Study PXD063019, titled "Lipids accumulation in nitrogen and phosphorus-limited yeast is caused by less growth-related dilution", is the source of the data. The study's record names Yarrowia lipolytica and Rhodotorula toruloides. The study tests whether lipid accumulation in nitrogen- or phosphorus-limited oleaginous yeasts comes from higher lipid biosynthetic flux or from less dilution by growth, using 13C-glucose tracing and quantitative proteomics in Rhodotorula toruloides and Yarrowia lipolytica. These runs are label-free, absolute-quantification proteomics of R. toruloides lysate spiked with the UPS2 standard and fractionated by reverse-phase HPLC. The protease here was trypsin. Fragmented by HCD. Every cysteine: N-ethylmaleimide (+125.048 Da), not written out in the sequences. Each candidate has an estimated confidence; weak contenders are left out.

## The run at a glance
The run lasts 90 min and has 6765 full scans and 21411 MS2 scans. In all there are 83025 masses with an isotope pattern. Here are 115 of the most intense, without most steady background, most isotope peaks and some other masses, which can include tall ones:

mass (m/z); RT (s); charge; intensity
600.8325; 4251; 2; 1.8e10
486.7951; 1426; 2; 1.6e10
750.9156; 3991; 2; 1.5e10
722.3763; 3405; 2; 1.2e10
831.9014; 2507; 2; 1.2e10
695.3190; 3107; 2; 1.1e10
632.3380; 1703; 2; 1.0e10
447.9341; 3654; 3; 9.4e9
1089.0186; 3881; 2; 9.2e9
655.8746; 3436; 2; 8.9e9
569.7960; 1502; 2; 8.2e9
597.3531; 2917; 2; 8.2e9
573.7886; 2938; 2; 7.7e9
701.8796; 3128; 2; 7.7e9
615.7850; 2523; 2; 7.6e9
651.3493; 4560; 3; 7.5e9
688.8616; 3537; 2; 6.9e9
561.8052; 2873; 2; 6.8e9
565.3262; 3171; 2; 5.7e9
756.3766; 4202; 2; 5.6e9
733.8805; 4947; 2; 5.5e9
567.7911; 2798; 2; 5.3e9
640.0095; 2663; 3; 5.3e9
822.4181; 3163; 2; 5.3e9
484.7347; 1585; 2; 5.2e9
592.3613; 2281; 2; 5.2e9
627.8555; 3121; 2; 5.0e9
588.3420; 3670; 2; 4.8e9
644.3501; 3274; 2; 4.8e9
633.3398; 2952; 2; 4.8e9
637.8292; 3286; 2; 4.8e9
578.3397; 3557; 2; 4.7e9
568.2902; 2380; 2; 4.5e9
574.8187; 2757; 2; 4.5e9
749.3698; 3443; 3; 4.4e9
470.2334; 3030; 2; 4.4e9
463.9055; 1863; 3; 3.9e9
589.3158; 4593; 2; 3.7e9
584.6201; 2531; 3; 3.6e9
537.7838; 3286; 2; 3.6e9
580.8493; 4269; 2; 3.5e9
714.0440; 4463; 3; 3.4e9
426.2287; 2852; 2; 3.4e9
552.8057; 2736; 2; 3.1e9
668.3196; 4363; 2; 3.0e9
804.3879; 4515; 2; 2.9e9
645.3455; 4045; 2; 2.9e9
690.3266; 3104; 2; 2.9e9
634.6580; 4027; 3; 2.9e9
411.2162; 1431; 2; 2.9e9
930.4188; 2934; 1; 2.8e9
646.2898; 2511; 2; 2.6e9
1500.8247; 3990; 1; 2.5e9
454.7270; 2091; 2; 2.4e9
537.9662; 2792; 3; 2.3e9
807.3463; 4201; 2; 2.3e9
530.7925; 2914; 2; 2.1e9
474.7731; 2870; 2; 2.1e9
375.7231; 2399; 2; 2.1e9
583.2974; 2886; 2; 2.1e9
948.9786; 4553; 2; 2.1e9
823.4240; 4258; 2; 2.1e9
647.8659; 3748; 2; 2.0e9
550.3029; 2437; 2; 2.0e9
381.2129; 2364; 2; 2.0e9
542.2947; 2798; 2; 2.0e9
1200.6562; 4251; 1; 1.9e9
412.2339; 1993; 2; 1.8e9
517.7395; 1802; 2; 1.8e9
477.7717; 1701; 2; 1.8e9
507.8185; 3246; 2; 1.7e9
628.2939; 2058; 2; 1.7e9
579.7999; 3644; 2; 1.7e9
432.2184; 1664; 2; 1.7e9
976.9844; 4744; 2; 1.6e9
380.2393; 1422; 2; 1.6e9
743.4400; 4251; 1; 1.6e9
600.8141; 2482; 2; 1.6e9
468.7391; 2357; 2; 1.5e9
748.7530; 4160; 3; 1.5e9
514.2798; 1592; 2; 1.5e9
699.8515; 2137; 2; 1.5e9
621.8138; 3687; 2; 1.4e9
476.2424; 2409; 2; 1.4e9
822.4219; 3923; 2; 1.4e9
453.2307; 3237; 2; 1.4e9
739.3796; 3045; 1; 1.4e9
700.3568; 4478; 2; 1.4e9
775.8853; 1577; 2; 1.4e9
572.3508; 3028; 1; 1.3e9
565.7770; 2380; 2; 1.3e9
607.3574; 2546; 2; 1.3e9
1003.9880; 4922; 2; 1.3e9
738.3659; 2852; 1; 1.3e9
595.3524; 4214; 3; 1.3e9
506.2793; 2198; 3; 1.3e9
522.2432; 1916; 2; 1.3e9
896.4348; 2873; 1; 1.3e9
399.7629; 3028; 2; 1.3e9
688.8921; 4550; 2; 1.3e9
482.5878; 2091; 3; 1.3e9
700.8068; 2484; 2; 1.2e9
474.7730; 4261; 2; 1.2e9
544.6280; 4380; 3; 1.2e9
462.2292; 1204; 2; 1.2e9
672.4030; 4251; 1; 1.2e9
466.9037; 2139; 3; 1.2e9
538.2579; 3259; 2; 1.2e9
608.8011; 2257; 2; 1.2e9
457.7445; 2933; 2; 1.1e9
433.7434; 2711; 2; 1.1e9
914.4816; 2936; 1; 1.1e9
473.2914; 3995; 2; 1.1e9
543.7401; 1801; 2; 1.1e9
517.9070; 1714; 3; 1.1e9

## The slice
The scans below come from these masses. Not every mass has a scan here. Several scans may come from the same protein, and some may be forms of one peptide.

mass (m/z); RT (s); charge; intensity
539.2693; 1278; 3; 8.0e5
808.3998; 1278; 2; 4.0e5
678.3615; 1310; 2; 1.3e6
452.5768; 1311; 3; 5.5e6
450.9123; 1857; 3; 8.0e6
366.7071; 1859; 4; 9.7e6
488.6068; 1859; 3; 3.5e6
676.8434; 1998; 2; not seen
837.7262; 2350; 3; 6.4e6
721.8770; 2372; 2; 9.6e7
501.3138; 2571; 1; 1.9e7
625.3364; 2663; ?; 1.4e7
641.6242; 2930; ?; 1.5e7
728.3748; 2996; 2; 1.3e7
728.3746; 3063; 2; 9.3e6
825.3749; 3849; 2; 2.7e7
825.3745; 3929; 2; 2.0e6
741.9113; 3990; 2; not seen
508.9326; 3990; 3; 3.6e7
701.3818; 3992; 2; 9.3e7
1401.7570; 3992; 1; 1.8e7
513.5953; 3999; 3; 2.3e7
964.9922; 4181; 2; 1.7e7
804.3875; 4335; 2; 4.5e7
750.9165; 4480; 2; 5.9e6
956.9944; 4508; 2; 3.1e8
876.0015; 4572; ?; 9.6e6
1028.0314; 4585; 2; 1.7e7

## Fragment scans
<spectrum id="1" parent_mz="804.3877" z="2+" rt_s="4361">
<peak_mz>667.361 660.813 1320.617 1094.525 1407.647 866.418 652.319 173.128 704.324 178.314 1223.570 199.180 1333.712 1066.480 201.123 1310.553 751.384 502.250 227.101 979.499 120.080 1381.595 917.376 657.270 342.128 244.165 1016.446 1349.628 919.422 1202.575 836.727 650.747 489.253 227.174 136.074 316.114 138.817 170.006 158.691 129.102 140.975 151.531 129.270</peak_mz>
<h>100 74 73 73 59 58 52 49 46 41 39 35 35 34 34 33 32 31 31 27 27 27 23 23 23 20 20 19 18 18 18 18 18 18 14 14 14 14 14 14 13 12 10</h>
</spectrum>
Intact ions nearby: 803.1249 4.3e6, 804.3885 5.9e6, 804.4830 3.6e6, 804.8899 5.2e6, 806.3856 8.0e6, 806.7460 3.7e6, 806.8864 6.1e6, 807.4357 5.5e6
Best hit: SISPEDLDVYWQR
Est. probability: 99%
Source protein: dynamin GTPase (FGENESH: predicted gene_16.92, A0A0K3CRS7)
Peak labels:
| m/z | ion |
|---|---|
| 660.813 | y10++ |
| 1320.617 | y10+ |
| 1094.525 | y8+ |
| 1407.647 | y11+ |
| 866.418 | y6+ |
| 652.319 | y4+ |
| 173.128 | a2+ |
| 704.324 | y11++ |
| 1223.570 | y9+ |
| 201.123 | b2+ |
| 751.384 | y5+ |
| 227.101 | internal PE |
| 979.499 | y7+ |
| 342.128 | internal PED |
| 489.253 | y3+ |
| 136.074 | imm. Y |

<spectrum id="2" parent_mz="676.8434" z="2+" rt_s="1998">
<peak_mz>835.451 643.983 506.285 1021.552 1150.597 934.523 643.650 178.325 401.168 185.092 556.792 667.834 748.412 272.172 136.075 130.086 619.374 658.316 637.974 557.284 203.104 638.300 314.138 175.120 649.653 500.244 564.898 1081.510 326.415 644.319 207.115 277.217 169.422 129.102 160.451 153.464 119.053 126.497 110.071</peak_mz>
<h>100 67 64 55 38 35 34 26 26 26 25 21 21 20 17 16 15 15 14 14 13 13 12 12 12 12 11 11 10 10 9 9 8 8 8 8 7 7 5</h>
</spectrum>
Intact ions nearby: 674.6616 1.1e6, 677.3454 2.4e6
Best hit: TTESVSELPHPR
Est. probability: 99%
Source protein: Sterol 3-beta-glucosyltransferase (FGENESH: predicted gene_5.64, A0A0K3CCL0)
Peak labels:
| m/z | ion |
|---|---|
| 835.451 | y7+ |
| 506.285 | y4+ |
| 1021.552 | y9+ |
| 1150.597 | y10+ |
| 934.523 | y8+ |
| 401.168 | b4-H2O+ |
| 185.092 | b2-H2O+ |
| 667.834 | parent-H2O++ |
| 748.412 | y6+ |
| 272.172 | y2+ |
| 619.374 | y5+ |
| 203.104 | b2+ |
| 314.138 | b3-H2O+ |
| 175.120 | y1+ |
| 500.244 | b5-H2O+ |
| 1081.510 | b10+ |
| 110.071 | imm. H |

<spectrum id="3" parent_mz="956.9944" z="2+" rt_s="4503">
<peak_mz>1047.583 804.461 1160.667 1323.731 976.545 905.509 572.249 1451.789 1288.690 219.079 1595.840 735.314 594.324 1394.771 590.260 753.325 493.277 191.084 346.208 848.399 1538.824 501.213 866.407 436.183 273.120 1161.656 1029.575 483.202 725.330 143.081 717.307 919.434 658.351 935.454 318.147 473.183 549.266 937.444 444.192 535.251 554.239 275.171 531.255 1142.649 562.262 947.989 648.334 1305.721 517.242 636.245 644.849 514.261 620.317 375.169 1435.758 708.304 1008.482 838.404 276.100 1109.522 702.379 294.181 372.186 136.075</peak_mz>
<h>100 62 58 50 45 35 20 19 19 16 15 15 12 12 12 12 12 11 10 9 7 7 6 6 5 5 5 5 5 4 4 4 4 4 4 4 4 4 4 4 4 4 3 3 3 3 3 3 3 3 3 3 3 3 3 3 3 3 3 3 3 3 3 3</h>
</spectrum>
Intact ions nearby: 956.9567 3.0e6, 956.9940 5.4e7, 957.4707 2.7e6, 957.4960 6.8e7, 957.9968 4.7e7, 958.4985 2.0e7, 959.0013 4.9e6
Best hit: SMVGSGAYIAATPLTFAQK
Est. probability: 99%
Source protein: BY PROTMAP: gi|342321546|gb|EGU13479.1| D-amino-acid oxidase [Rhodotorula glutinis ATCC 204091] (FGENESH: predicted gene_8.264, A0A0K3CHW6)
Peak labels:
| m/z | ion |
|---|---|
| 1047.583 | y10+ |
| 804.461 | y7+ |
| 1160.667 | y11+ |
| 1323.731 | y12+ |
| 976.545 | y9+ |
| 905.509 | y8+ |
| 572.249 | b7-H2O+ |
| 1451.789 | y14+ |
| 219.079 | b2+ |
| 1595.840 | y16+ |
| 735.314 | b8-H2O+ |
| 594.324 | y5+ |
| 1394.771 | y13+ |
| 590.260 | b7+ |
| 753.325 | b8+ |
| 493.277 | y4+ |
| 191.084 | a2+ |
| 346.208 | y3+ |
| 848.399 | b9-H2O+ |
| 1538.824 | y15+ |
| 501.213 | b6-H2O+ |
| 866.407 | b9+ |
| 273.120 | internal GSGA |
| 1029.575 | y10-H2O+ |
| 725.330 | a8+ |
| 143.081 | internal AA |
| 919.434 | b10-H2O+ |
| 658.351 | internal PLTFAQ |
| 318.147 | b3+ |
| 937.444 | b10+ |
| 444.192 | b5-H2O+ |
| 275.171 | y2+ |
| 1142.649 | y11-H2O+ |
| 562.262 | a7+ |
| 947.989 | parent-H2O++ |
| 1305.721 | y12-H2O+ |
| 375.169 | b4+ |
| 1008.482 | b11+ |
| 1109.522 | b12+ |
| 136.075 | imm. Y |

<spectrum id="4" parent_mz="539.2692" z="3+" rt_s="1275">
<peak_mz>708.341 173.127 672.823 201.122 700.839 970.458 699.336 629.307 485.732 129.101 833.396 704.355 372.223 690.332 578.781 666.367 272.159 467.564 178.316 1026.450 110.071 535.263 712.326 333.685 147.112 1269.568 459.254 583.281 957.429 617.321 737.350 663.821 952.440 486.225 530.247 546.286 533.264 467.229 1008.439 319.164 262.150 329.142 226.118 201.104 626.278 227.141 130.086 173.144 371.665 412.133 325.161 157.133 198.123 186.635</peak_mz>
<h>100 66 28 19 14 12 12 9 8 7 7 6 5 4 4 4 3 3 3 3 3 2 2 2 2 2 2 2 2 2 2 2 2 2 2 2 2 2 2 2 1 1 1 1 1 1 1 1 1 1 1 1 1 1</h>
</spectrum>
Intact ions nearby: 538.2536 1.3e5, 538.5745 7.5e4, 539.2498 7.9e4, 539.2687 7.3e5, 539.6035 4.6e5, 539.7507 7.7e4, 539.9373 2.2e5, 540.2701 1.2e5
Best hit: SLASTSVHESASSPQK
Est. probability: 99%
Source protein: Man(5)GlcNAc(2)-PP-dolichol translocation protein RFT1 (FGENESH: predicted gene_13.104, A0A0K3CN63)
Peak labels:
| m/z | ion |
|---|---|
| 708.341 | y14++ |
| 173.127 | a2+ |
| 672.823 | y13++ |
| 201.122 | b2+ |
| 970.458 | y9+ |
| 699.336 | y14-H2O++ |
| 629.307 | y12++ |
| 485.732 | y9++ |
| 129.101 | y1-H2O+ |
| 833.396 | y8+ |
| 704.355 | y7+ |
| 372.223 | y3+ |
| 578.781 | y11++ |
| 272.159 | b3+ |
| 110.071 | imm. H |
| 535.263 | y10++ |
| 147.112 | y1+ |
| 459.254 | y4+ |
| 617.321 | y6+ |
| 663.821 | y13-H2O++ |
| 952.440 | y9-H2O+ |
| 546.286 | y5+ |
| 533.264 | parent-H2O+++ |
| 226.118 | internal PQ |
| 130.086 | y1-NH3+ |
| 198.123 | internal PQ-CO |

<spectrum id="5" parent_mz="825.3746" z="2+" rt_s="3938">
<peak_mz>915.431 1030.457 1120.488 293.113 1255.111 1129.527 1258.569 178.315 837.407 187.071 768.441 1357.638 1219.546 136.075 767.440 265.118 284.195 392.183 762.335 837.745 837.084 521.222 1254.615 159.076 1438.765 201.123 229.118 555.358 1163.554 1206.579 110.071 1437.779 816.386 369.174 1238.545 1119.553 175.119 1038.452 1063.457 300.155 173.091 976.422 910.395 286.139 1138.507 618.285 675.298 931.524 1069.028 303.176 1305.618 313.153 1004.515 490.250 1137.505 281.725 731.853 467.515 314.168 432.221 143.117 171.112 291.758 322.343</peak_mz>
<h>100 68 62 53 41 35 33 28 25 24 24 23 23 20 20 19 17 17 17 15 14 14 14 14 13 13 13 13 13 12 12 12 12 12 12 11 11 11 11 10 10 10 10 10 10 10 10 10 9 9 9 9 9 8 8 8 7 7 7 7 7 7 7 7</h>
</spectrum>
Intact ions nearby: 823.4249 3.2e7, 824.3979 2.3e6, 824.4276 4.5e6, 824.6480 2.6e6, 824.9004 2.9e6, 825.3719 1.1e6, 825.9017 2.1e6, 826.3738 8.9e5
Best hit: YEVEVDPAEWEAGR
Est. probability: 99%
Source protein: dynamin GTPase (FGENESH: predicted gene_16.92, A0A0K3CRS7)
Peak labels:
| m/z | ion |
|---|---|
| 915.431 | y8+ |
| 1030.457 | y9+ |
| 293.113 | b2+ |
| 1129.527 | y10+ |
| 1258.569 | y11+ |
| 1357.638 | y12+ |
| 136.075 | imm. Y |
| 265.118 | a2+ |
| 392.183 | b3+ |
| 521.222 | b4+ |
| 175.119 | y1+ |
| 303.176 | y3+ |
| 432.221 | y4+ |

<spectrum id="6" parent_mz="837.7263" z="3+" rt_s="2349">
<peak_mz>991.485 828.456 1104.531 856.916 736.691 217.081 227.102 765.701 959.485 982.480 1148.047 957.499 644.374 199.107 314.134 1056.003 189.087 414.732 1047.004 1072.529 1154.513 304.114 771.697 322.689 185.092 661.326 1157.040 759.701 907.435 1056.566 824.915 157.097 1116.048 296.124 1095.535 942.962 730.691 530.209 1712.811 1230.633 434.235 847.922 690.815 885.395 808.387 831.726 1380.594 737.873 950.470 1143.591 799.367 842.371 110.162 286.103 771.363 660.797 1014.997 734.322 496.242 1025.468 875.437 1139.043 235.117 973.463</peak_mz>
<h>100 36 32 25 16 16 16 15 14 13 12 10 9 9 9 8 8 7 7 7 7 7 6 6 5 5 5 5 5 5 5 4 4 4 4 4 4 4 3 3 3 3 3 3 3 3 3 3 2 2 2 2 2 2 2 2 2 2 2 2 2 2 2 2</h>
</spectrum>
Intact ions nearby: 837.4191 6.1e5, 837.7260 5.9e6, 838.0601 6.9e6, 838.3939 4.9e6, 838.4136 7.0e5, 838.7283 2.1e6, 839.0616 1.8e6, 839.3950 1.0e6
Best hit: SESPEPATPHTM[Oxidation]SSVEPSPITASR
Est. probability: 99%
Source protein: BY PROTMAP: gi|472588504|gb|EMS25976.1| CCR4-NOT transcriptional complex subunit CAF120 [Rhodosporidium toruloides NP11] gi|647396296|emb|CDR38336.1| RHTO0S03e08394g1_1 [Rhodosporidium toruloides] (FGENESH: predicted gene_1.521, A0A0K3C835)
Peak labels:
| m/z | ion |
|---|---|
| 991.485 | y19++ |
| 828.456 | y8+ |
| 1104.531 | y21++ |
| 856.916 | y16++ |
| 736.691 | y21+++ |
| 217.081 | b2+ |
| 227.102 | internal PE |
| 765.701 | y22+++ |
| 959.485 | y19-CH4SO++ |
| 982.480 | y19-H2O++ |
| 1148.047 | y22++ |
| 957.499 | y9+ |
| 644.374 | y6+ |
| 199.107 | internal TP |
| 314.134 | internal ESP |
| 1056.003 | y20++ |
| 189.087 | a2+ |
| 414.732 | y8++ |
| 1047.004 | y20-H2O++ |
| 1072.529 | y21-CH4SO++ |
| 304.114 | b3+ |
| 322.689 | y6++ |
| 185.092 | internal SP |
| 907.435 | y17++ |
| 1056.566 | y10+ |
| 824.915 | y16-CH4SO++ |
| 157.097 | internal SP-CO |
| 1116.048 | y22-CH4SO++ |
| 296.124 | internal ESP-H2O |
| 1095.535 | y21-H2O++ |
| 942.962 | y18++ |
| 530.209 | b5+ |
| 1712.811 | y16+ |
| 1230.633 | y12+ |
| 434.235 | y4+ |
| 808.387 | y15++ |
| 831.726 | parent-H2O+++ |
| 1143.591 | y11+ |
| 286.103 | b3-H2O+ |
| 496.242 | internal PEPAT |
| 875.437 | y17-CH4SO++ |
| 1139.043 | y22-H2O++ |
| 235.117 | internal PH |

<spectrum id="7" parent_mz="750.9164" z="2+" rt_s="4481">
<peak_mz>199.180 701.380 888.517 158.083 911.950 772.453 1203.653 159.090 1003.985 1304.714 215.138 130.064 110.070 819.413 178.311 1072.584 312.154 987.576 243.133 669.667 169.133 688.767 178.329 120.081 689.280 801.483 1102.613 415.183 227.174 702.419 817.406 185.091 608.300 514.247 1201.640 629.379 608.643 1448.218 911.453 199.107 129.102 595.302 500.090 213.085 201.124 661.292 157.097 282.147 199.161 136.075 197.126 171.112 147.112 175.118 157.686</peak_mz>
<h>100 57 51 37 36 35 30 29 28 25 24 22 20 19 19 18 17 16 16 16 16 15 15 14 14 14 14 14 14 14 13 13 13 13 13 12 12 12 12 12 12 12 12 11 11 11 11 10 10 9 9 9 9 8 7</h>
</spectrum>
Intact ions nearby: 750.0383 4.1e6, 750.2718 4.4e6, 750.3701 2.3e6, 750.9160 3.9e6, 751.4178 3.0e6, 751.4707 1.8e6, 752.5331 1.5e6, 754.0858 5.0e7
Best hit: VPTTDVSVVDLTVR
Est. probability: 99%
Source protein: Glyceraldehyde-3-phosphate dehydrogenase (Rt10032_c15g5469, A0A511KM39)
Peak labels:
| m/z | ion |
|---|---|
| 701.380 | y13++ |
| 888.517 | y8+ |
| 1203.653 | y11+ |
| 1304.714 | y12+ |
| 987.576 | y9+ |
| 169.133 | a2+ |
| 801.483 | y7+ |
| 1102.613 | y10+ |
| 415.183 | internal PTTD |
| 702.419 | y6+ |
| 514.247 | b5+ |
| 595.302 | b6-H2O+ |
| 197.126 | b2+ |
| 175.118 | y1+ |

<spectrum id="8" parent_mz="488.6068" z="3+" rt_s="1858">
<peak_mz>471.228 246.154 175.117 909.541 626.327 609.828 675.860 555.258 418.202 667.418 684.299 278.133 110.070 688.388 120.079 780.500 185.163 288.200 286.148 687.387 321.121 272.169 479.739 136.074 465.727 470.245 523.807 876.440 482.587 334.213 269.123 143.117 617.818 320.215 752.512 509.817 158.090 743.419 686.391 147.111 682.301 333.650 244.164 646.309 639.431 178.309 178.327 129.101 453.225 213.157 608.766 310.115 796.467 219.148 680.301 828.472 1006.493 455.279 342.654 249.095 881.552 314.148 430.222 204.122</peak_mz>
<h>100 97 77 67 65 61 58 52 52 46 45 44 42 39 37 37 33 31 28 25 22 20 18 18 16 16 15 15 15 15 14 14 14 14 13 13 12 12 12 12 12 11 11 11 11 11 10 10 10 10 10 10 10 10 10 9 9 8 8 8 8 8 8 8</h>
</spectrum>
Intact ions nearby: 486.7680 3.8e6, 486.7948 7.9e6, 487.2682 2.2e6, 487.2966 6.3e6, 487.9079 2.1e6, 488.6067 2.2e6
Best hit: IVLRNAIEHGDAR
Est. probability: 99%
Source protein: Glyceraldehyde-3-phosphate dehydrogenase (Rt10032_c15g5469, A0A511KM39)
Peak labels:
| m/z | ion |
|---|---|
| 246.154 | y2+ |
| 175.117 | y1+ |
| 909.541 | b8+ |
| 626.327 | y11++ |
| 609.828 | b11++ |
| 675.860 | y12++ |
| 555.258 | y5+ |
| 418.202 | y4+ |
| 667.418 | b6+ |
| 684.299 | y6+ |
| 278.133 | y5++ |
| 110.070 | imm. H |
| 780.500 | b7+ |
| 185.163 | a2+ |
| 523.807 | b9++ |
| 334.213 | b6++ |
| 617.818 | y11-NH3++ |
| 752.512 | a7+ |
| 158.090 | y1-NH3+ |
| 333.650 | y6-H2O++ |
| 213.157 | b2+ |
| 455.279 | b8++ |
| 342.654 | y6++ |
| 881.552 | a8+ |

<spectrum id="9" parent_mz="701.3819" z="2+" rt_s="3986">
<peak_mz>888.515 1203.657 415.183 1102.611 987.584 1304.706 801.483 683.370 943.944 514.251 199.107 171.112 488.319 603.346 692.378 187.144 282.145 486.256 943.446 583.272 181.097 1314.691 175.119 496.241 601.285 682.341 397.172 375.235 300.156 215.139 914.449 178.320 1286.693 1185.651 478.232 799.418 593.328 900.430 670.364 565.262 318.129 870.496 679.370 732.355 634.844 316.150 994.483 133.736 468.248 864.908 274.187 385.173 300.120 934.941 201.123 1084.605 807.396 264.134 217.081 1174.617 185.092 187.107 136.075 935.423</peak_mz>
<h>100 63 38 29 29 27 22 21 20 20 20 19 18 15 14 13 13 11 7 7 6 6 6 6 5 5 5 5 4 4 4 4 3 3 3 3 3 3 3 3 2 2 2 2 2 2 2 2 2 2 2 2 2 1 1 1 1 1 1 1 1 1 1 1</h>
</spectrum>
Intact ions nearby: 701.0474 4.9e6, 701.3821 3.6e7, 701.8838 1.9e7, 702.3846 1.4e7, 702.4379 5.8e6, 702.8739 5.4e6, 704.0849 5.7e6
Against scan 7, the neutral mass is about 99.07 Da lighter. Shared peaks include scan 7's y1+, y7+, y8+, y9+, y10+, y11+ and y12+. Moved by the same mass: that scan's b5+ to 415.183 (b4+ here), y6+ to 603.346 (y5+ here).
Best hit: PTTDVSVVDLTVR
Est. probability: 99%
Source protein: Glyceraldehyde-3-phosphate dehydrogenase (Rt10032_c15g5469, A0A511KM39)
Peak labels:
| m/z | ion |
|---|---|
| 888.515 | y8+ |
| 1203.657 | y11+ |
| 415.183 | b4+ |
| 1102.611 | y10+ |
| 987.584 | y9+ |
| 1304.706 | y12+ |
| 801.483 | y7+ |
| 514.251 | b5+ |
| 199.107 | b2+ |
| 171.112 | a2+ |
| 488.319 | y4+ |
| 603.346 | y5+ |
| 692.378 | parent-H2O++ |
| 187.144 | internal LT-CO |
| 282.145 | b3-H2O+ |
| 486.256 | a5+ |
| 583.272 | b6-H2O+ |
| 181.097 | b2-H2O+ |
| 175.119 | y1+ |
| 496.241 | b5-H2O+ |
| 601.285 | b6+ |
| 682.341 | b7-H2O+ |
| 397.172 | b4-H2O+ |
| 375.235 | y3+ |
| 300.156 | b3+ |
| 215.139 | internal LT |
| 914.449 | b9+ |
| 1286.693 | y12-H2O+ |
| 1185.651 | y11-H2O+ |
| 799.418 | b8+ |
| 593.328 | y11-H2O++ |
| 318.129 | internal TTD |
| 316.150 | internal TDV |
| 274.187 | y2+ |
| 300.120 | internal TTD-H2O |
| 201.123 | internal TV |
| 1084.605 | y10-H2O+ |
| 217.081 | internal TD |
| 187.107 | internal VS |

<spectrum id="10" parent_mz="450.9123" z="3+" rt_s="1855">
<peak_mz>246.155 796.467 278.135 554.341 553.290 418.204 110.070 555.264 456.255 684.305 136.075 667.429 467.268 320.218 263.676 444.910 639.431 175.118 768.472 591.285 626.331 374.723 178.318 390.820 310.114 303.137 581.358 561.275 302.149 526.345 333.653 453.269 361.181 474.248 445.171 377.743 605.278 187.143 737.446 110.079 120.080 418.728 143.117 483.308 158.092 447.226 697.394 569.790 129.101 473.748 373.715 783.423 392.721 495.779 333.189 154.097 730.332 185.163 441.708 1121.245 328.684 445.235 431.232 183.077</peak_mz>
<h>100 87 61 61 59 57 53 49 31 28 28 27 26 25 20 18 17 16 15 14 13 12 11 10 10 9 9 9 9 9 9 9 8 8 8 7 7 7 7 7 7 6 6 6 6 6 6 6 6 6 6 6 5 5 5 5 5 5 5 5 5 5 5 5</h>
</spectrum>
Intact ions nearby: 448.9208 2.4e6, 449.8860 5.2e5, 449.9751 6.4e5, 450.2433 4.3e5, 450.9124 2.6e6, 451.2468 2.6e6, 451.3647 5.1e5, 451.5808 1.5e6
Relative to scan 8, the neutral mass is about 113.08 Da lighter. The two peak together, so the shorter may have broken off the longer in the ion source. The peaks in common include scan 8's y1+, y2+, y4+, y5+, y5++, y6+ and y11++. Moved by the same mass, divided by the ion's charge: scan 8's b6+ to 554.341 (b5+ here), b7+ to 667.429 (b6+ here), b8+ to 796.467 (b7+ here), b9++ to 467.268 (b8++ here), b11++ to 553.290 (b10++ here).
Best hit: VLRNAIEHGDAR
Est. probability: 99%
Source protein: Glyceraldehyde-3-phosphate dehydrogenase (Rt10032_c15g5469, A0A511KM39)
Peak labels:
| m/z | ion |
|---|---|
| 246.155 | y2+ |
| 796.467 | b7+ |
| 278.135 | y5++ |
| 554.341 | b5+ |
| 553.290 | b10++ |
| 418.204 | y4+ |
| 110.070 | imm. H |
| 555.264 | y5+ |
| 684.305 | y6+ |
| 667.429 | b6+ |
| 467.268 | b8++ |
| 444.910 | parent-H2O+++ |
| 639.431 | a6+ |
| 175.118 | y1+ |
| 768.472 | a7+ |
| 626.331 | y11++ |
| 310.114 | internal HGD |
| 561.275 | y10-NH3++ |
| 526.345 | a5+ |
| 333.653 | y6-H2O++ |
| 361.181 | y3+ |
| 483.308 | b4+ |
| 158.092 | y1-NH3+ |
| 569.790 | y10++ |
| 495.779 | b9++ |
| 185.163 | a2+ |
| 445.235 | parent-NH3+++ |

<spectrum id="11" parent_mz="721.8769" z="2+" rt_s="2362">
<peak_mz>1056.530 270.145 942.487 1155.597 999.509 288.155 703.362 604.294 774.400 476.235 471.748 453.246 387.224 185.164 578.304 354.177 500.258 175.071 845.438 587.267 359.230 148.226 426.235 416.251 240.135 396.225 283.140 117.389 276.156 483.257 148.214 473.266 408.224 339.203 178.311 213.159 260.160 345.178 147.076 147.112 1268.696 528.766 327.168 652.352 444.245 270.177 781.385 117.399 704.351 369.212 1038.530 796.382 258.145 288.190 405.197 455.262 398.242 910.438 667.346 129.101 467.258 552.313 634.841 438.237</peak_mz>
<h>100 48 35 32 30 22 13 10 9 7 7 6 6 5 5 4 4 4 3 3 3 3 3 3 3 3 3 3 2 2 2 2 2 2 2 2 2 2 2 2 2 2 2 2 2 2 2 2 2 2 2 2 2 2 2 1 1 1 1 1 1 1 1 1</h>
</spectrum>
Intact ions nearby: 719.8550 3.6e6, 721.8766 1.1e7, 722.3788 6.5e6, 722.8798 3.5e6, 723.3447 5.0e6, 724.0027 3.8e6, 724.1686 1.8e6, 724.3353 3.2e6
Best hit: SSIVGGPAAVQAEEK
Est. probability: 99%
Source protein: BY PROTMAP: gi|472588504|gb|EMS25976.1| CCR4-NOT transcriptional complex subunit CAF120 [Rhodosporidium toruloides NP11] gi|647396296|emb|CDR38336.1| RHTO0S03e08394g1_1 [Rhodosporidium toruloides] (FGENESH: predicted gene_1.521, A0A0K3C835)
Peak labels:
| m/z | ion |
|---|---|
| 1056.530 | y11+ |
| 270.145 | b3-H2O+ |
| 942.487 | y9+ |
| 1155.597 | y12+ |
| 999.509 | y10+ |
| 288.155 | b3+ |
| 703.362 | y6+ |
| 604.294 | y5+ |
| 774.400 | y7+ |
| 476.235 | y4+ |
| 471.748 | y9++ |
| 387.224 | b4+ |
| 185.164 | internal IV-CO |
| 578.304 | y12++ |
| 500.258 | y10++ |
| 175.071 | b2+ |
| 845.438 | y8+ |
| 587.267 | y5-NH3+ |
| 359.230 | a4+ |
| 426.235 | b5-H2O+ |
| 416.251 | a5+ |
| 240.135 | internal PAA |
| 283.140 | internal GGPA |
| 276.156 | y2+ |
| 483.257 | b6-H2O+ |
| 339.203 | internal PAAV |
| 213.159 | internal IV |
| 260.160 | a3+ |
| 147.076 | a2+ |
| 147.112 | y1+ |
| 528.766 | y11++ |
| 444.245 | b5+ |
| 369.212 | b4-H2O+ |
| 1038.530 | y11-H2O+ |
| 258.145 | y2-H2O+ |
| 405.197 | y3+ |
| 129.101 | y1-H2O+ |
| 467.258 | internal PAAVQ |
| 634.841 | y13++ |

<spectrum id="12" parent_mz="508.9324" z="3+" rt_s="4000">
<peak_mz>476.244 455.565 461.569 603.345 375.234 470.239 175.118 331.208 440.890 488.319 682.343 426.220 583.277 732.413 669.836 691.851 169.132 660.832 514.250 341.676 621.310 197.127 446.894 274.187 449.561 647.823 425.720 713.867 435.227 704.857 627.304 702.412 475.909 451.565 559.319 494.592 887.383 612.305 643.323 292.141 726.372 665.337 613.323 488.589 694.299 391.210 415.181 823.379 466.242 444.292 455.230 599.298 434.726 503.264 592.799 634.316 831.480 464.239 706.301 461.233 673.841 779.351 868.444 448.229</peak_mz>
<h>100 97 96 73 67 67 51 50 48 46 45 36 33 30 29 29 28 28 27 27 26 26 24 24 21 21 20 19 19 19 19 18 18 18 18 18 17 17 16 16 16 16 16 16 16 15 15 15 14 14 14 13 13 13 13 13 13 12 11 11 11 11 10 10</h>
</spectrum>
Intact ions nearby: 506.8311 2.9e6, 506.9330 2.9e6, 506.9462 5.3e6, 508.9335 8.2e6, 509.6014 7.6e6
Best hit: no confident match

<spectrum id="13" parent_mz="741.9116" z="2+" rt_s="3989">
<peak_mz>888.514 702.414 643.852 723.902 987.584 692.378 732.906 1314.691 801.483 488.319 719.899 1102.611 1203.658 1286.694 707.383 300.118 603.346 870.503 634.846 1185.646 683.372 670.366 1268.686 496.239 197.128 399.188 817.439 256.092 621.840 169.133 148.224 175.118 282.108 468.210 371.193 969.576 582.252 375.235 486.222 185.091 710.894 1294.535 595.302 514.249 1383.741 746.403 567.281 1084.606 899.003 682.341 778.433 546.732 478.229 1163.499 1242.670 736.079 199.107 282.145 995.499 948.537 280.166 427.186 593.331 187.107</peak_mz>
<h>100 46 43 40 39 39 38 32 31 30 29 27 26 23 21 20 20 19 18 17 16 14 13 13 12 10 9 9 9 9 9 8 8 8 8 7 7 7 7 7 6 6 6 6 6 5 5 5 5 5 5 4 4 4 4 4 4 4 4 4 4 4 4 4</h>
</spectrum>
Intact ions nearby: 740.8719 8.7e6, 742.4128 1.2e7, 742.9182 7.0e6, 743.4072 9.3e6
Best hit: VPTT[Dehydrated]DVSVVDLTVR
Est. probability: 50%
Also possible: VPT[Dehydrated]TDVSVVDLTVR (40%)
These differ only in where the modification sits.
Source protein: Glyceraldehyde-3-phosphate dehydrogenase (Rt10032_c15g5469, A0A511KM39)
Peak labels under the best match:
| m/z | ion |
|---|---|
| 888.514 | y8+ |
| 702.414 | y6+ |
| 643.852 | y12++ |
| 987.584 | y9+ |
| 692.378 | y13++ |
| 732.906 | parent-H2O++ |
| 801.483 | y7+ |
| 488.319 | y4+ |
| 1102.611 | y10+ |
| 1286.694 | y12+ |
| 300.118 | internal TT[Dehydrated]D |
| 603.346 | y5+ |
| 870.503 | y8-H2O+ |
| 634.846 | y12-H2O++ |
| 1185.646 | y11+ |
| 683.372 | y13-H2O++ |
| 1268.686 | y12-H2O+ |
| 496.239 | b5+ |
| 197.128 | b2+ |
| 399.188 | internal TT[Dehydrated]DV |
| 169.133 | a2+ |
| 175.118 | y1+ |
| 282.108 | internal TT[Dehydrated]D-H2O |
| 969.576 | y9-H2O+ |
| 375.235 | y3+ |
| 185.091 | internal TT[Dehydrated] |
| 595.302 | b6+ |
| 1383.741 | y13+ |
| 1084.606 | y10-H2O+ |
| 682.341 | b7+ |
| 478.229 | b5-H2O+ |
| 199.107 | internal PT |
| 282.145 | internal PTT[Dehydrated] |
| 995.499 | b10+ |
| 280.166 | b3-H2O+ |
| 593.331 | y11++ |
| 187.107 | internal VS |

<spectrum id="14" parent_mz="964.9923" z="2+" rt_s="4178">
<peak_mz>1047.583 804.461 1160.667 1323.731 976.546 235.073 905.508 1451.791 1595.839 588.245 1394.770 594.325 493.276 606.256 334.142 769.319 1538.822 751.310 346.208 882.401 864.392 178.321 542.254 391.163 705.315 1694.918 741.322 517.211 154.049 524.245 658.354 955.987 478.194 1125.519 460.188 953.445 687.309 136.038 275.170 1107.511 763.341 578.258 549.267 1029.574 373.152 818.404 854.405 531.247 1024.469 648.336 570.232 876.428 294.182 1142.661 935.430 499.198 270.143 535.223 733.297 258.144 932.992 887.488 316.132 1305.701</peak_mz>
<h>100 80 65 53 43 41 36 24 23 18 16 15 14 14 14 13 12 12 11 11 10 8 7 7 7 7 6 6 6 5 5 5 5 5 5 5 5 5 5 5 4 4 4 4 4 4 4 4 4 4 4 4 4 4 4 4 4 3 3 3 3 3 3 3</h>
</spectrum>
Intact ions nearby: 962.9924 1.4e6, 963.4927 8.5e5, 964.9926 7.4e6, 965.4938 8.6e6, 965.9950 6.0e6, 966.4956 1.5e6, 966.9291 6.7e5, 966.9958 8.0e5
Against scan 3, this peptide measures about 16.00 Da heavier. Recurring here: that scan's y9+, y10+, y11+, y12+, y13+, y14+, y15+ and y16+. Moved by the same mass: scan 3's b2+ to 235.073, b3+ to 334.142, b4+ to 391.163, b7+ to 606.256, b8+ to 769.319.
Best hit: SM[Oxidation]VGSGAYIAATPLTFAQK
Est. probability: 99%
Source protein: BY PROTMAP: gi|342321546|gb|EGU13479.1| D-amino-acid oxidase [Rhodotorula glutinis ATCC 204091] (FGENESH: predicted gene_8.264, A0A0K3CHW6)
Peak labels:
| m/z | ion |
|---|---|
| 1047.583 | y10+ |
| 804.461 | y7+ |
| 1160.667 | y11+ |
| 1323.731 | y12+ |
| 976.546 | y9+ |
| 235.073 | b2+ |
| 905.508 | y8+ |
| 1451.791 | y14+ |
| 1595.839 | y16+ |
| 588.245 | b7-H2O+ |
| 1394.770 | y13+ |
| 594.325 | y5+ |
| 493.276 | y4+ |
| 606.256 | b7+ |
| 334.142 | b3+ |
| 769.319 | b8+ |
| 1538.822 | y15+ |
| 751.310 | b8-H2O+ |
| 346.208 | y3+ |
| 882.401 | b9+ |
| 864.392 | b9-H2O+ |
| 542.254 | b7-CH4SO+ |
| 391.163 | b4+ |
| 705.315 | b8-CH4SO+ |
| 1694.918 | y17+ |
| 741.322 | a8+ |
| 517.211 | b6-H2O+ |
| 658.354 | internal PLTFAQ |
| 955.987 | parent-H2O++ |
| 478.194 | b5+ |
| 1125.519 | b12+ |
| 460.188 | b5-H2O+ |
| 953.445 | b10+ |
| 275.170 | y2+ |
| 1107.511 | b12-H2O+ |
| 578.258 | a7+ |
| 1029.574 | y10-H2O+ |
| 373.152 | b4-H2O+ |
| 818.404 | b9-CH4SO+ |
| 854.405 | a9+ |
| 1024.469 | b11+ |
| 1142.661 | y11-H2O+ |
| 935.430 | b10-H2O+ |
| 270.143 | b3-CH4SO+ |
| 535.223 | b6+ |
| 258.144 | y2-NH3+ |
| 932.992 | parent-CH4SO++ |
| 887.488 | y8-H2O+ |
| 316.132 | b3-H2O+ |

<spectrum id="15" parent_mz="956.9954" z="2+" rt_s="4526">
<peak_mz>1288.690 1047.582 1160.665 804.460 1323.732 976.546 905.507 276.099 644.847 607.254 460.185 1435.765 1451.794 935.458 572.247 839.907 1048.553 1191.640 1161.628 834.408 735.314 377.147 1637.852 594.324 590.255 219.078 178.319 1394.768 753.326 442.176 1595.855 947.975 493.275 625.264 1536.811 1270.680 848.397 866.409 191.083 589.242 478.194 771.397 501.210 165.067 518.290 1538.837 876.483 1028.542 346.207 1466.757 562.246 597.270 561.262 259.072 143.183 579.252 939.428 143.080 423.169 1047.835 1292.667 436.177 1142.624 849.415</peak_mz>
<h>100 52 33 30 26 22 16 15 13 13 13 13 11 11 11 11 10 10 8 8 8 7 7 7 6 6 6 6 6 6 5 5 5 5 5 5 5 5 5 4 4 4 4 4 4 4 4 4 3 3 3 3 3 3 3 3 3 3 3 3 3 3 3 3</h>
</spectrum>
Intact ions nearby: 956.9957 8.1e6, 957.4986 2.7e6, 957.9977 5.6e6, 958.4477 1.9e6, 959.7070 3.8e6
The same precursor as scan 3 and at about the same time. Shared peaks include that scan's y9+, y10+, y11+, y12+, y13+, y14+, y15+ and y16+.
Best hit: SMVGSGAYIAATPLTFAQK
Est. probability: 99%
Source protein: BY PROTMAP: gi|342321546|gb|EGU13479.1| D-amino-acid oxidase [Rhodotorula glutinis ATCC 204091] (FGENESH: predicted gene_8.264, A0A0K3CHW6)
Peak labels:
| m/z | ion |
|---|---|
| 1047.582 | y10+ |
| 1160.665 | y11+ |
| 804.460 | y7+ |
| 1323.732 | y12+ |
| 976.546 | y9+ |
| 905.507 | y8+ |
| 1451.794 | y14+ |
| 572.247 | b7-H2O+ |
| 735.314 | b8-H2O+ |
| 594.324 | y5+ |
| 590.255 | b7+ |
| 219.078 | b2+ |
| 1394.768 | y13+ |
| 753.326 | b8+ |
| 1595.855 | y16+ |
| 493.275 | y4+ |
| 848.397 | b9-H2O+ |
| 866.409 | b9+ |
| 191.083 | a2+ |
| 501.210 | b6-H2O+ |
| 1538.837 | y15+ |
| 346.207 | y3+ |
| 143.080 | internal AA |

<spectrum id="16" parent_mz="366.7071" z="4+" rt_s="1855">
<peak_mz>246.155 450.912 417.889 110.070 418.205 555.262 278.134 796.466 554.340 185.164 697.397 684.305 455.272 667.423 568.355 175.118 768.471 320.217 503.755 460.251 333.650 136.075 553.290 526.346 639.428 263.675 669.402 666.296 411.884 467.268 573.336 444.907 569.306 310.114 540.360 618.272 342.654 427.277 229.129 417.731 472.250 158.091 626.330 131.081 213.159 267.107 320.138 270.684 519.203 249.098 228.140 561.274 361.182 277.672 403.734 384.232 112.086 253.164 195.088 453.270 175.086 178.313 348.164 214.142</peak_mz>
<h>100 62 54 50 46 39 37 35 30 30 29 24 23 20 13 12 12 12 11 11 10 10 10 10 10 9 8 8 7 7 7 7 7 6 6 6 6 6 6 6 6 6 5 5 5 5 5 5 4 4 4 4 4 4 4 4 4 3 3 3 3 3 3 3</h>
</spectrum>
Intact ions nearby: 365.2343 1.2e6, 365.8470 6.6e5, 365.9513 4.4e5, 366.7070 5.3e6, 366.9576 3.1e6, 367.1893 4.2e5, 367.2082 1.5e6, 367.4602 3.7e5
The same neutral mass as scan 8, at another charge and at about the same time. Shared peaks include scan 8's y1+, y2+, y4+, y5+, y5++, y6+, y6++ and y11++.
Best hit: IVLRNAIEHGDAR
Est. probability: 99%
Source protein: Glyceraldehyde-3-phosphate dehydrogenase (Rt10032_c15g5469, A0A511KM39)
Peak labels:
| m/z | ion |
|---|---|
| 246.155 | y2+ |
| 450.912 | y12+++ |
| 417.889 | y11+++ |
| 110.070 | imm. H |
| 418.205 | y4+ |
| 555.262 | y5+ |
| 278.134 | y5++ |
| 185.164 | a2+ |
| 684.305 | y6+ |
| 455.272 | internal LRNA |
| 667.423 | b6+ |
| 175.118 | y1+ |
| 333.650 | y6-H2O++ |
| 639.428 | a6+ |
| 666.296 | y6-H2O+ |
| 310.114 | internal HGD |
| 342.654 | y6++ |
| 229.129 | y2-NH3+ |
| 158.091 | y1-NH3+ |
| 626.330 | y11++ |
| 213.159 | b2+ |
| 267.107 | internal EH |
| 249.098 | internal EH-H2O |
| 561.274 | y10-NH3++ |
| 361.182 | y3+ |
| 384.232 | internal LRN |
| 112.086 | imm. R-NH3 |
| 195.088 | internal HG |

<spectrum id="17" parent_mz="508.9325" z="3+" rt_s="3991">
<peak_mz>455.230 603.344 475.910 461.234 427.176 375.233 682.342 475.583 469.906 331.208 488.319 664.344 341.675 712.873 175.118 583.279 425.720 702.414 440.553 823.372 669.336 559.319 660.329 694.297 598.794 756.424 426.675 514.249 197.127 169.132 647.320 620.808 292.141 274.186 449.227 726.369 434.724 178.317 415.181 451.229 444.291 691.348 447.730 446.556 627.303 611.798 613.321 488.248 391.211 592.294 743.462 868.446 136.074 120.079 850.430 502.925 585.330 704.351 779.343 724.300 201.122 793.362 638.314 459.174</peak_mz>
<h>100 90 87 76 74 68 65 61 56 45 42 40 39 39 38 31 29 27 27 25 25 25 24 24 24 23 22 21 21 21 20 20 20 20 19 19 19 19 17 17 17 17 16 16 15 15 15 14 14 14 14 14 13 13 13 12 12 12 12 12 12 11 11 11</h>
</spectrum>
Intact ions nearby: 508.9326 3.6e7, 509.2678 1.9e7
Best hit: no reliable match

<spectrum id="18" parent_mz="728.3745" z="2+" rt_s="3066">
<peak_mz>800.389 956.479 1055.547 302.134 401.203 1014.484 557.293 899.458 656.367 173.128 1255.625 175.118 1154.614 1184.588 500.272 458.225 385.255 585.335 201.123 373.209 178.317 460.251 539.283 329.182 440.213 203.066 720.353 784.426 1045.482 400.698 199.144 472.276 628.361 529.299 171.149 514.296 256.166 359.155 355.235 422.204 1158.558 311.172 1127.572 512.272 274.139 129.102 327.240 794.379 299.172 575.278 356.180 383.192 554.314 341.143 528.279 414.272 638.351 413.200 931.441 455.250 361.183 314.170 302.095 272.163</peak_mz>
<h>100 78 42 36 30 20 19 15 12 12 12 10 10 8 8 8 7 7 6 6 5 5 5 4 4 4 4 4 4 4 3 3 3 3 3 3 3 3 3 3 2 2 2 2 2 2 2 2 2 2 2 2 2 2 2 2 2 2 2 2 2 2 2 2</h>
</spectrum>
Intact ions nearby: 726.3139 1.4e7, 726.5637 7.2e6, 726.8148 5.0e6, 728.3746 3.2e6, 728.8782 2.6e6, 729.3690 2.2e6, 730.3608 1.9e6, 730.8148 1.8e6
Best hit: SIAGIDDQAAEPIR
Est. probability: 99%
Source protein: BY PROTMAP: gi|342321546|gb|EGU13479.1| D-amino-acid oxidase [Rhodotorula glutinis ATCC 204091] (FGENESH: predicted gene_8.264, A0A0K3CHW6)
Peak labels:
| m/z | ion |
|---|---|
| 1014.484 | y9+ |
| 557.293 | b6+ |
| 899.458 | y8+ |
| 656.367 | y6+ |
| 173.128 | a2+ |
| 1255.625 | y12+ |
| 175.118 | y1+ |
| 1184.588 | y11+ |
| 385.255 | y3+ |
| 585.335 | y5+ |
| 201.123 | b2+ |
| 539.283 | b6-H2O+ |
| 329.182 | b4+ |
| 784.426 | y7+ |
| 529.299 | a6+ |
| 514.296 | y4+ |
| 355.235 | internal IAGI |
| 311.172 | b4-H2O+ |
| 1127.572 | y10+ |
| 272.163 | b3+ |
Probable co-eluting peptide: SDVVVGVPQDVADR (2+, m/z 728.38): b2+ 203.066, b3+ 302.134, y3+ 361.183, b4+ 401.203, y4+ 460.251, b5+ 500.272, y5+ 575.278, y7+ 800.389, y9+ 956.479, y10+ 1055.547, y11+ 1154.614

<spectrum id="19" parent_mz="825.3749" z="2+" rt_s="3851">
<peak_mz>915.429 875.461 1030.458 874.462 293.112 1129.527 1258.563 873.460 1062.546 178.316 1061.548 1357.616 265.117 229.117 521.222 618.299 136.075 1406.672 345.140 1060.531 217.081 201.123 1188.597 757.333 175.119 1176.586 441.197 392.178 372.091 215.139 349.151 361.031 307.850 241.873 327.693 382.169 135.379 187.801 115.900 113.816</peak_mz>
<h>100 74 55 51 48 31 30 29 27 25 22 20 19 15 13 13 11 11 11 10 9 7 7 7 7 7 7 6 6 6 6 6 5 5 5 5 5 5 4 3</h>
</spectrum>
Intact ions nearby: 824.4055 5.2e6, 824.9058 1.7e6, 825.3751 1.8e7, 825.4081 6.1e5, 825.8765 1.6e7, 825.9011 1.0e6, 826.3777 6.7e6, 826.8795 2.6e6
The same precursor as scan 5. Shared peaks include scan 5's b3+, b4+, y1+, y8+, y9+, y10+, y11+ and y12+.
Best hit: YEVEVDPAEWEAGR
Est. probability: 99%
Source protein: dynamin GTPase (FGENESH: predicted gene_16.92, A0A0K3CRS7)
Peak labels:
| m/z | ion |
|---|---|
| 915.429 | y8+ |
| 1030.458 | y9+ |
| 293.112 | b2+ |
| 1129.527 | y10+ |
| 1258.563 | y11+ |
| 1357.616 | y12+ |
| 265.117 | a2+ |
| 229.117 | internal EV |
| 521.222 | b4+ |
| 618.299 | y5+ |
| 136.075 | imm. Y |
| 201.123 | internal EV-CO |
| 175.119 | y1+ |
| 441.197 | internal EVDP |
| 392.178 | b3+ |

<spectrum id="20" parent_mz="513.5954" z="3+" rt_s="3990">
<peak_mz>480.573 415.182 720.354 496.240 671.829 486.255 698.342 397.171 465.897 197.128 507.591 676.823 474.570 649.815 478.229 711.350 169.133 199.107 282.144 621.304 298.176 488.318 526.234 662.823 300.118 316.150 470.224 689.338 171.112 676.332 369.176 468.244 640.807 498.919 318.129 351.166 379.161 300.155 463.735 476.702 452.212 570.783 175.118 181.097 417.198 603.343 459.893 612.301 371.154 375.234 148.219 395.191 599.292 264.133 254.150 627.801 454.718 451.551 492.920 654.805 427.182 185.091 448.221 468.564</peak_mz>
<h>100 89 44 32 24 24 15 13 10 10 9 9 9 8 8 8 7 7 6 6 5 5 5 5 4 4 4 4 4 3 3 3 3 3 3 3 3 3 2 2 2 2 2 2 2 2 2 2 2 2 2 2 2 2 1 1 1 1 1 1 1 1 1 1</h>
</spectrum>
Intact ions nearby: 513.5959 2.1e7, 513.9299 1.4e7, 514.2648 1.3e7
Against scan 7, this peptide measures about 37.95 Da heavier. Shared peaks include scan 7's b2+ and y1+. Shifted by that mass, divided by the ion's charge: that scan's y13++ to 720.354.
Best hit: VPTTDVSVVDLTVR and a calcium ion in place of two protons (+37.947 Da), position not fixed by the fragments
Est. probability: 90%
Source protein: Glyceraldehyde-3-phosphate dehydrogenase (Rt10032_c15g5469, A0A511KM39)
Peak labels:
| m/z | ion |
|---|---|
| 480.573 | y13+++ |
| 415.182 | internal PTTD |
| 720.354 | y13++ |
| 496.240 | b5-H2O+ |
| 671.829 | y12++ |
| 197.128 | b2+ |
| 507.591 | parent-H2O+++ |
| 711.350 | y13-H2O++ |
| 169.133 | a2+ |
| 282.144 | internal PTT-H2O |
| 621.304 | y11++ |
| 298.176 | b3+ |
| 488.318 | y4+ |
| 662.823 | y12-H2O++ |
| 300.118 | internal TTD-H2O |
| 316.150 | internal TDV |
| 318.129 | internal TTD |
| 300.155 | internal PTT |
| 463.735 | y8++ |
| 570.783 | y10++ |
| 175.118 | y1+ |
| 417.198 | internal TTDV |
| 612.301 | y11-H2O++ |
| 375.234 | y3+ |
| 448.221 | y12+++ |

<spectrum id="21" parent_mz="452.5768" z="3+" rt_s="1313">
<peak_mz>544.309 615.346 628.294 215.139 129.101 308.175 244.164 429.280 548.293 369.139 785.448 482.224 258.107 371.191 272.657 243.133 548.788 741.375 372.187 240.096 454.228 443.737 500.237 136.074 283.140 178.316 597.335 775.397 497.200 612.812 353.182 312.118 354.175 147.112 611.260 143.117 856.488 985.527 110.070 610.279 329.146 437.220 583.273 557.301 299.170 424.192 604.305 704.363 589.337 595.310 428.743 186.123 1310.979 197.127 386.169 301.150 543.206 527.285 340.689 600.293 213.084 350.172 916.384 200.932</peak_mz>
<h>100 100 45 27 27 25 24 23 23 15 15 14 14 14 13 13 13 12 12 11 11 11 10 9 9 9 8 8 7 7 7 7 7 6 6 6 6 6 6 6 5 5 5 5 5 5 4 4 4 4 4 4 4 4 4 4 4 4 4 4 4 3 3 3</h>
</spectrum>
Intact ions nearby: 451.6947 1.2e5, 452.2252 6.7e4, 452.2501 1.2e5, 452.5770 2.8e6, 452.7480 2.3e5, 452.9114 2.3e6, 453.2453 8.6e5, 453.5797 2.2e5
Best hit: LEQEAGIADGKPK
Est. probability: 98%
Source protein: BY PROTMAP: gi|342321546|gb|EGU13479.1| D-amino-acid oxidase [Rhodotorula glutinis ATCC 204091] (FGENESH: predicted gene_8.264, A0A0K3CHW6)
Peak labels:
| m/z | ion |
|---|---|
| 544.309 | y5+ |
| 615.346 | y6+ |
| 628.294 | b6+ |
| 215.139 | a2+ |
| 129.101 | y1-H2O+ |
| 308.175 | y6++ |
| 244.164 | y2+ |
| 429.280 | y4+ |
| 548.293 | y11-H2O++ |
| 785.448 | y8+ |
| 482.224 | b4-H2O+ |
| 258.107 | internal EQ |
| 371.191 | b3+ |
| 272.657 | y5++ |
| 243.133 | b2+ |
| 548.788 | y11-NH3++ |
| 741.375 | b7+ |
| 372.187 | internal ADGK |
| 240.096 | internal EQ-H2O |
| 500.237 | b4+ |
| 597.335 | y6-H2O+ |
| 612.812 | y12-H2O++ |
| 353.182 | b3-H2O+ |
| 147.112 | y1+ |
| 611.260 | b6-NH3+ |
| 856.488 | y9+ |
| 985.527 | y10+ |
| 610.279 | b6-H2O+ |
| 329.146 | internal QEA |
| 557.301 | y11++ |
| 299.170 | y6-H2O++ |
| 428.743 | y9++ |
| 186.123 | internal GK |
| 386.169 | internal QEAG |
| 301.150 | internal DGK |
| 527.285 | y5-NH3+ |
| 600.293 | a6+ |

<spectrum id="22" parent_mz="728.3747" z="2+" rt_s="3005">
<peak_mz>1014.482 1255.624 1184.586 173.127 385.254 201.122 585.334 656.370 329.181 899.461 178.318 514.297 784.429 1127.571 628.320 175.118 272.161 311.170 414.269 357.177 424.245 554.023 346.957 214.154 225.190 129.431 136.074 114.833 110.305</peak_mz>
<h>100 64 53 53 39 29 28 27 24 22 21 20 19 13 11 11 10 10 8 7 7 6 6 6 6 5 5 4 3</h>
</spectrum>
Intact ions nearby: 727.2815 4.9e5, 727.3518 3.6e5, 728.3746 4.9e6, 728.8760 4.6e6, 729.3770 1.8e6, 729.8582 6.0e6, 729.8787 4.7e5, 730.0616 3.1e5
Same precursor as scan 18. Shared peaks include scan 18's y5+, y6+, y7+, y8+, y9+, y10+, y11+ and y12+.
Best hit: SIAGIDDQAAEPIR
Est. probability: 99%
Source protein: BY PROTMAP: gi|342321546|gb|EGU13479.1| D-amino-acid oxidase [Rhodotorula glutinis ATCC 204091] (FGENESH: predicted gene_8.264, A0A0K3CHW6)
Peak labels:
| m/z | ion |
|---|---|
| 1014.482 | y9+ |
| 1255.624 | y12+ |
| 1184.586 | y11+ |
| 173.127 | a2+ |
| 385.254 | y3+ |
| 201.122 | b2+ |
| 585.334 | y5+ |
| 656.370 | y6+ |
| 329.181 | b4+ |
| 899.461 | y8+ |
| 514.297 | y4+ |
| 784.429 | y7+ |
| 1127.571 | y10+ |
| 628.320 | y12++ |
| 175.118 | y1+ |
| 272.161 | b3+ |
| 311.170 | b4-H2O+ |
| 357.177 | internal AGID |

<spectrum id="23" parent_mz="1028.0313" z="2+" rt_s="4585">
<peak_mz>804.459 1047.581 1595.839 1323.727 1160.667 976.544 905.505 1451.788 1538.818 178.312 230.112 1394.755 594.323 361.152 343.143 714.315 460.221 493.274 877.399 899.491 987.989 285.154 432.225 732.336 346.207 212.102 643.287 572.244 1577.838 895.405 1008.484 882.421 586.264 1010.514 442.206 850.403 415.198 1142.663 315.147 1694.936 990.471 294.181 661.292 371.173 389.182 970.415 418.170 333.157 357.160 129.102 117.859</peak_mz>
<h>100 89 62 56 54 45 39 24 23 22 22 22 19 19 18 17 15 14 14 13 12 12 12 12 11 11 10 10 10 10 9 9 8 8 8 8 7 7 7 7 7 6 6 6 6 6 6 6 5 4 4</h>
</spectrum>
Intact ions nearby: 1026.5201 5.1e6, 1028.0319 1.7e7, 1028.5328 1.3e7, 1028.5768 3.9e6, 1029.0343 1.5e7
Compared with scan 15, this peptide measures about 142.07 Da heavier. The peaks in common include scan 15's y9+, y10+, y11+, y12+, y13+, y14+, y15+ and y16+. Moved by the same mass: that scan's b2+ to 361.152 (b4+ here), b7+ to 732.336 (b9+ here), b8+ to 895.405 (b10+ here), b9+ to 1008.484 (b11+ here).
Best hit: AASMVGSGAYIAATPLTFAQK
Est. probability: 99%
Source protein: BY PROTMAP: gi|342321546|gb|EGU13479.1| D-amino-acid oxidase [Rhodotorula glutinis ATCC 204091] (FGENESH: predicted gene_8.264, A0A0K3CHW6)
Peak labels:
| m/z | ion |
|---|---|
| 804.459 | y7+ |
| 1047.581 | y10+ |
| 1595.839 | y16+ |
| 1323.727 | y12+ |
| 1160.667 | y11+ |
| 976.544 | y9+ |
| 905.505 | y8+ |
| 1451.788 | y14+ |
| 1538.818 | y15+ |
| 230.112 | b3+ |
| 1394.755 | y13+ |
| 594.323 | y5+ |
| 361.152 | b4+ |
| 343.143 | b4-H2O+ |
| 714.315 | b9-H2O+ |
| 460.221 | b5+ |
| 493.274 | y4+ |
| 432.225 | a5+ |
| 732.336 | b9+ |
| 346.207 | y3+ |
| 212.102 | b3-H2O+ |
| 643.287 | b8-H2O+ |
| 1577.838 | y16-H2O+ |
| 895.405 | b10+ |
| 1008.484 | b11+ |
| 586.264 | b7-H2O+ |
| 442.206 | b5-H2O+ |
| 1142.663 | y11-H2O+ |
| 990.471 | b11-H2O+ |
| 661.292 | b8+ |
| 389.182 | internal ASMV |
| 333.157 | a4+ |
| 129.102 | y1-H2O+ |

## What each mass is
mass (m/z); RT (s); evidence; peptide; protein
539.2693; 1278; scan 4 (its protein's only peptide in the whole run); SLASTSVHESASSPQK; Man(5)GlcNAc(2)-PP-dolichol translocation protein RFT1 (A0A0K3CN63) (rests on one peptide)
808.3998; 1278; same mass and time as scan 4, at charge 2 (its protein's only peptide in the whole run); SLASTSVHESASSPQK; Man(5)GlcNAc(2)-PP-dolichol translocation protein RFT1 (A0A0K3CN63) (rests on one peptide)
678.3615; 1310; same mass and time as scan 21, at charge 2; LEQEAGIADGKPK; BY PROTMAP: gi|342321546|gb|EGU13479.1| D-amino-acid oxidase [Rhodotorula glutinis ATCC 204091] (A0A0K3CHW6)
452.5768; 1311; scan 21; LEQEAGIADGKPK; BY PROTMAP: gi|342321546|gb|EGU13479.1| D-amino-acid oxidase [Rhodotorula glutinis ATCC 204091] (A0A0K3CHW6)
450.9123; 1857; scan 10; VLRNAIEHGDAR; Glyceraldehyde-3-phosphate dehydrogenase (A0A511KM39)
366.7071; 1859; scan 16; IVLRNAIEHGDAR; Glyceraldehyde-3-phosphate dehydrogenase (A0A511KM39)
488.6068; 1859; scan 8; IVLRNAIEHGDAR; Glyceraldehyde-3-phosphate dehydrogenase (A0A511KM39)
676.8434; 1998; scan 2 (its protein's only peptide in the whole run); TTESVSELPHPR; Sterol 3-beta-glucosyltransferase (A0A0K3CCL0) (rests on one peptide)
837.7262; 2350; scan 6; SESPEPATPHTM[Oxidation]SSVEPSPITASR; BY PROTMAP: gi|472588504|gb|EMS25976.1| CCR4-NOT transcriptional complex subunit CAF120 [Rhodosporidium toruloides NP11] gi|647396296|emb|CDR38336.1| RHTO0S03e08394g1_1 [Rhodosporidium toruloides] (A0A0K3C835)
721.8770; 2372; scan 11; SSIVGGPAAVQAEEK; BY PROTMAP: gi|472588504|gb|EMS25976.1| CCR4-NOT transcriptional complex subunit CAF120 [Rhodosporidium toruloides NP11] gi|647396296|emb|CDR38336.1| RHTO0S03e08394g1_1 [Rhodosporidium toruloides] (A0A0K3C835)
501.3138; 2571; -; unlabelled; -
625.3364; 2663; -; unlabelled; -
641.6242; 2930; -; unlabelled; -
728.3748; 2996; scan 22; SIAGIDDQAAEPIR; BY PROTMAP: gi|342321546|gb|EGU13479.1| D-amino-acid oxidase [Rhodotorula glutinis ATCC 204091] (A0A0K3CHW6)
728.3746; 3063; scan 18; SIAGIDDQAAEPIR; BY PROTMAP: gi|342321546|gb|EGU13479.1| D-amino-acid oxidase [Rhodotorula glutinis ATCC 204091] (A0A0K3CHW6)
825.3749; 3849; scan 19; YEVEVDPAEWEAGR; dynamin GTPase (A0A0K3CRS7)
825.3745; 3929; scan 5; YEVEVDPAEWEAGR; dynamin GTPase (A0A0K3CRS7)
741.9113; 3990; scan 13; VPTT[Dehydrated]DVSVVDLTVR (site uncertain); Glyceraldehyde-3-phosphate dehydrogenase (A0A511KM39)
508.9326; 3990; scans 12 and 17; unlabelled; -
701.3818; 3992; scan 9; PTTDVSVVDLTVR; Glyceraldehyde-3-phosphate dehydrogenase (A0A511KM39)
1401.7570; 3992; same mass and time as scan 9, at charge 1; PTTDVSVVDLTVR; Glyceraldehyde-3-phosphate dehydrogenase (A0A511KM39)
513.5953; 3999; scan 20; VPTTDVSVVDLTVR with a calcium ion in place of two protons (+37.947 Da); the site is not settled; Glyceraldehyde-3-phosphate dehydrogenase (A0A511KM39)
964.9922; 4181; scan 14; SM[Oxidation]VGSGAYIAATPLTFAQK; BY PROTMAP: gi|342321546|gb|EGU13479.1| D-amino-acid oxidase [Rhodotorula glutinis ATCC 204091] (A0A0K3CHW6)
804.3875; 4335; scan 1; SISPEDLDVYWQR; dynamin GTPase (A0A0K3CRS7)
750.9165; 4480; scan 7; VPTTDVSVVDLTVR; Glyceraldehyde-3-phosphate dehydrogenase (A0A511KM39)
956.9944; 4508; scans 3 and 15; SMVGSGAYIAATPLTFAQK; BY PROTMAP: gi|342321546|gb|EGU13479.1| D-amino-acid oxidase [Rhodotorula glutinis ATCC 204091] (A0A0K3CHW6)
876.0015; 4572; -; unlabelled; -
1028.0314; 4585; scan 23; AASMVGSGAYIAATPLTFAQK; BY PROTMAP: gi|342321546|gb|EGU13479.1| D-amino-acid oxidase [Rhodotorula glutinis ATCC 204091] (A0A0K3CHW6)

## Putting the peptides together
- Scans 1, 5 and 19: 2 peptides of dynamin GTPase (FGENESH: predicted gene_16.92, A0A0K3CRS7). These scans cover residues 619-631 and 708-721 of its 950 residues.
- Scans 3, 14, 15, 18, 21, 22 and 23: 4 peptides of BY PROTMAP: gi|342321546|gb|EGU13479.1| D-amino-acid oxidase [Rhodotorula glutinis ATCC 204091] (FGENESH: predicted gene_8.264, A0A0K3CHW6). These scans cover residues 221-234, 626-638 and 666-686 of its 748 residues.
- Scans 6 and 11: 2 peptides of BY PROTMAP: gi|472588504|gb|EMS25976.1| CCR4-NOT transcriptional complex subunit CAF120 [Rhodosporidium toruloides NP11] gi|647396296|emb|CDR38336.1| RHTO0S03e08394g1_1 [Rhodosporidium toruloides] (FGENESH: predicted gene_1.521, A0A0K3C835). These scans cover residues 364-378 and 1048-1071 of its 1606 residues.
- Scans 7, 8, 9, 10, 13, 16 and 20: 4 peptides of Glyceraldehyde-3-phosphate dehydrogenase (Rt10032_c15g5469, A0A511KM39). These scans cover residues 44-56 and 262-275 of its 343 residues.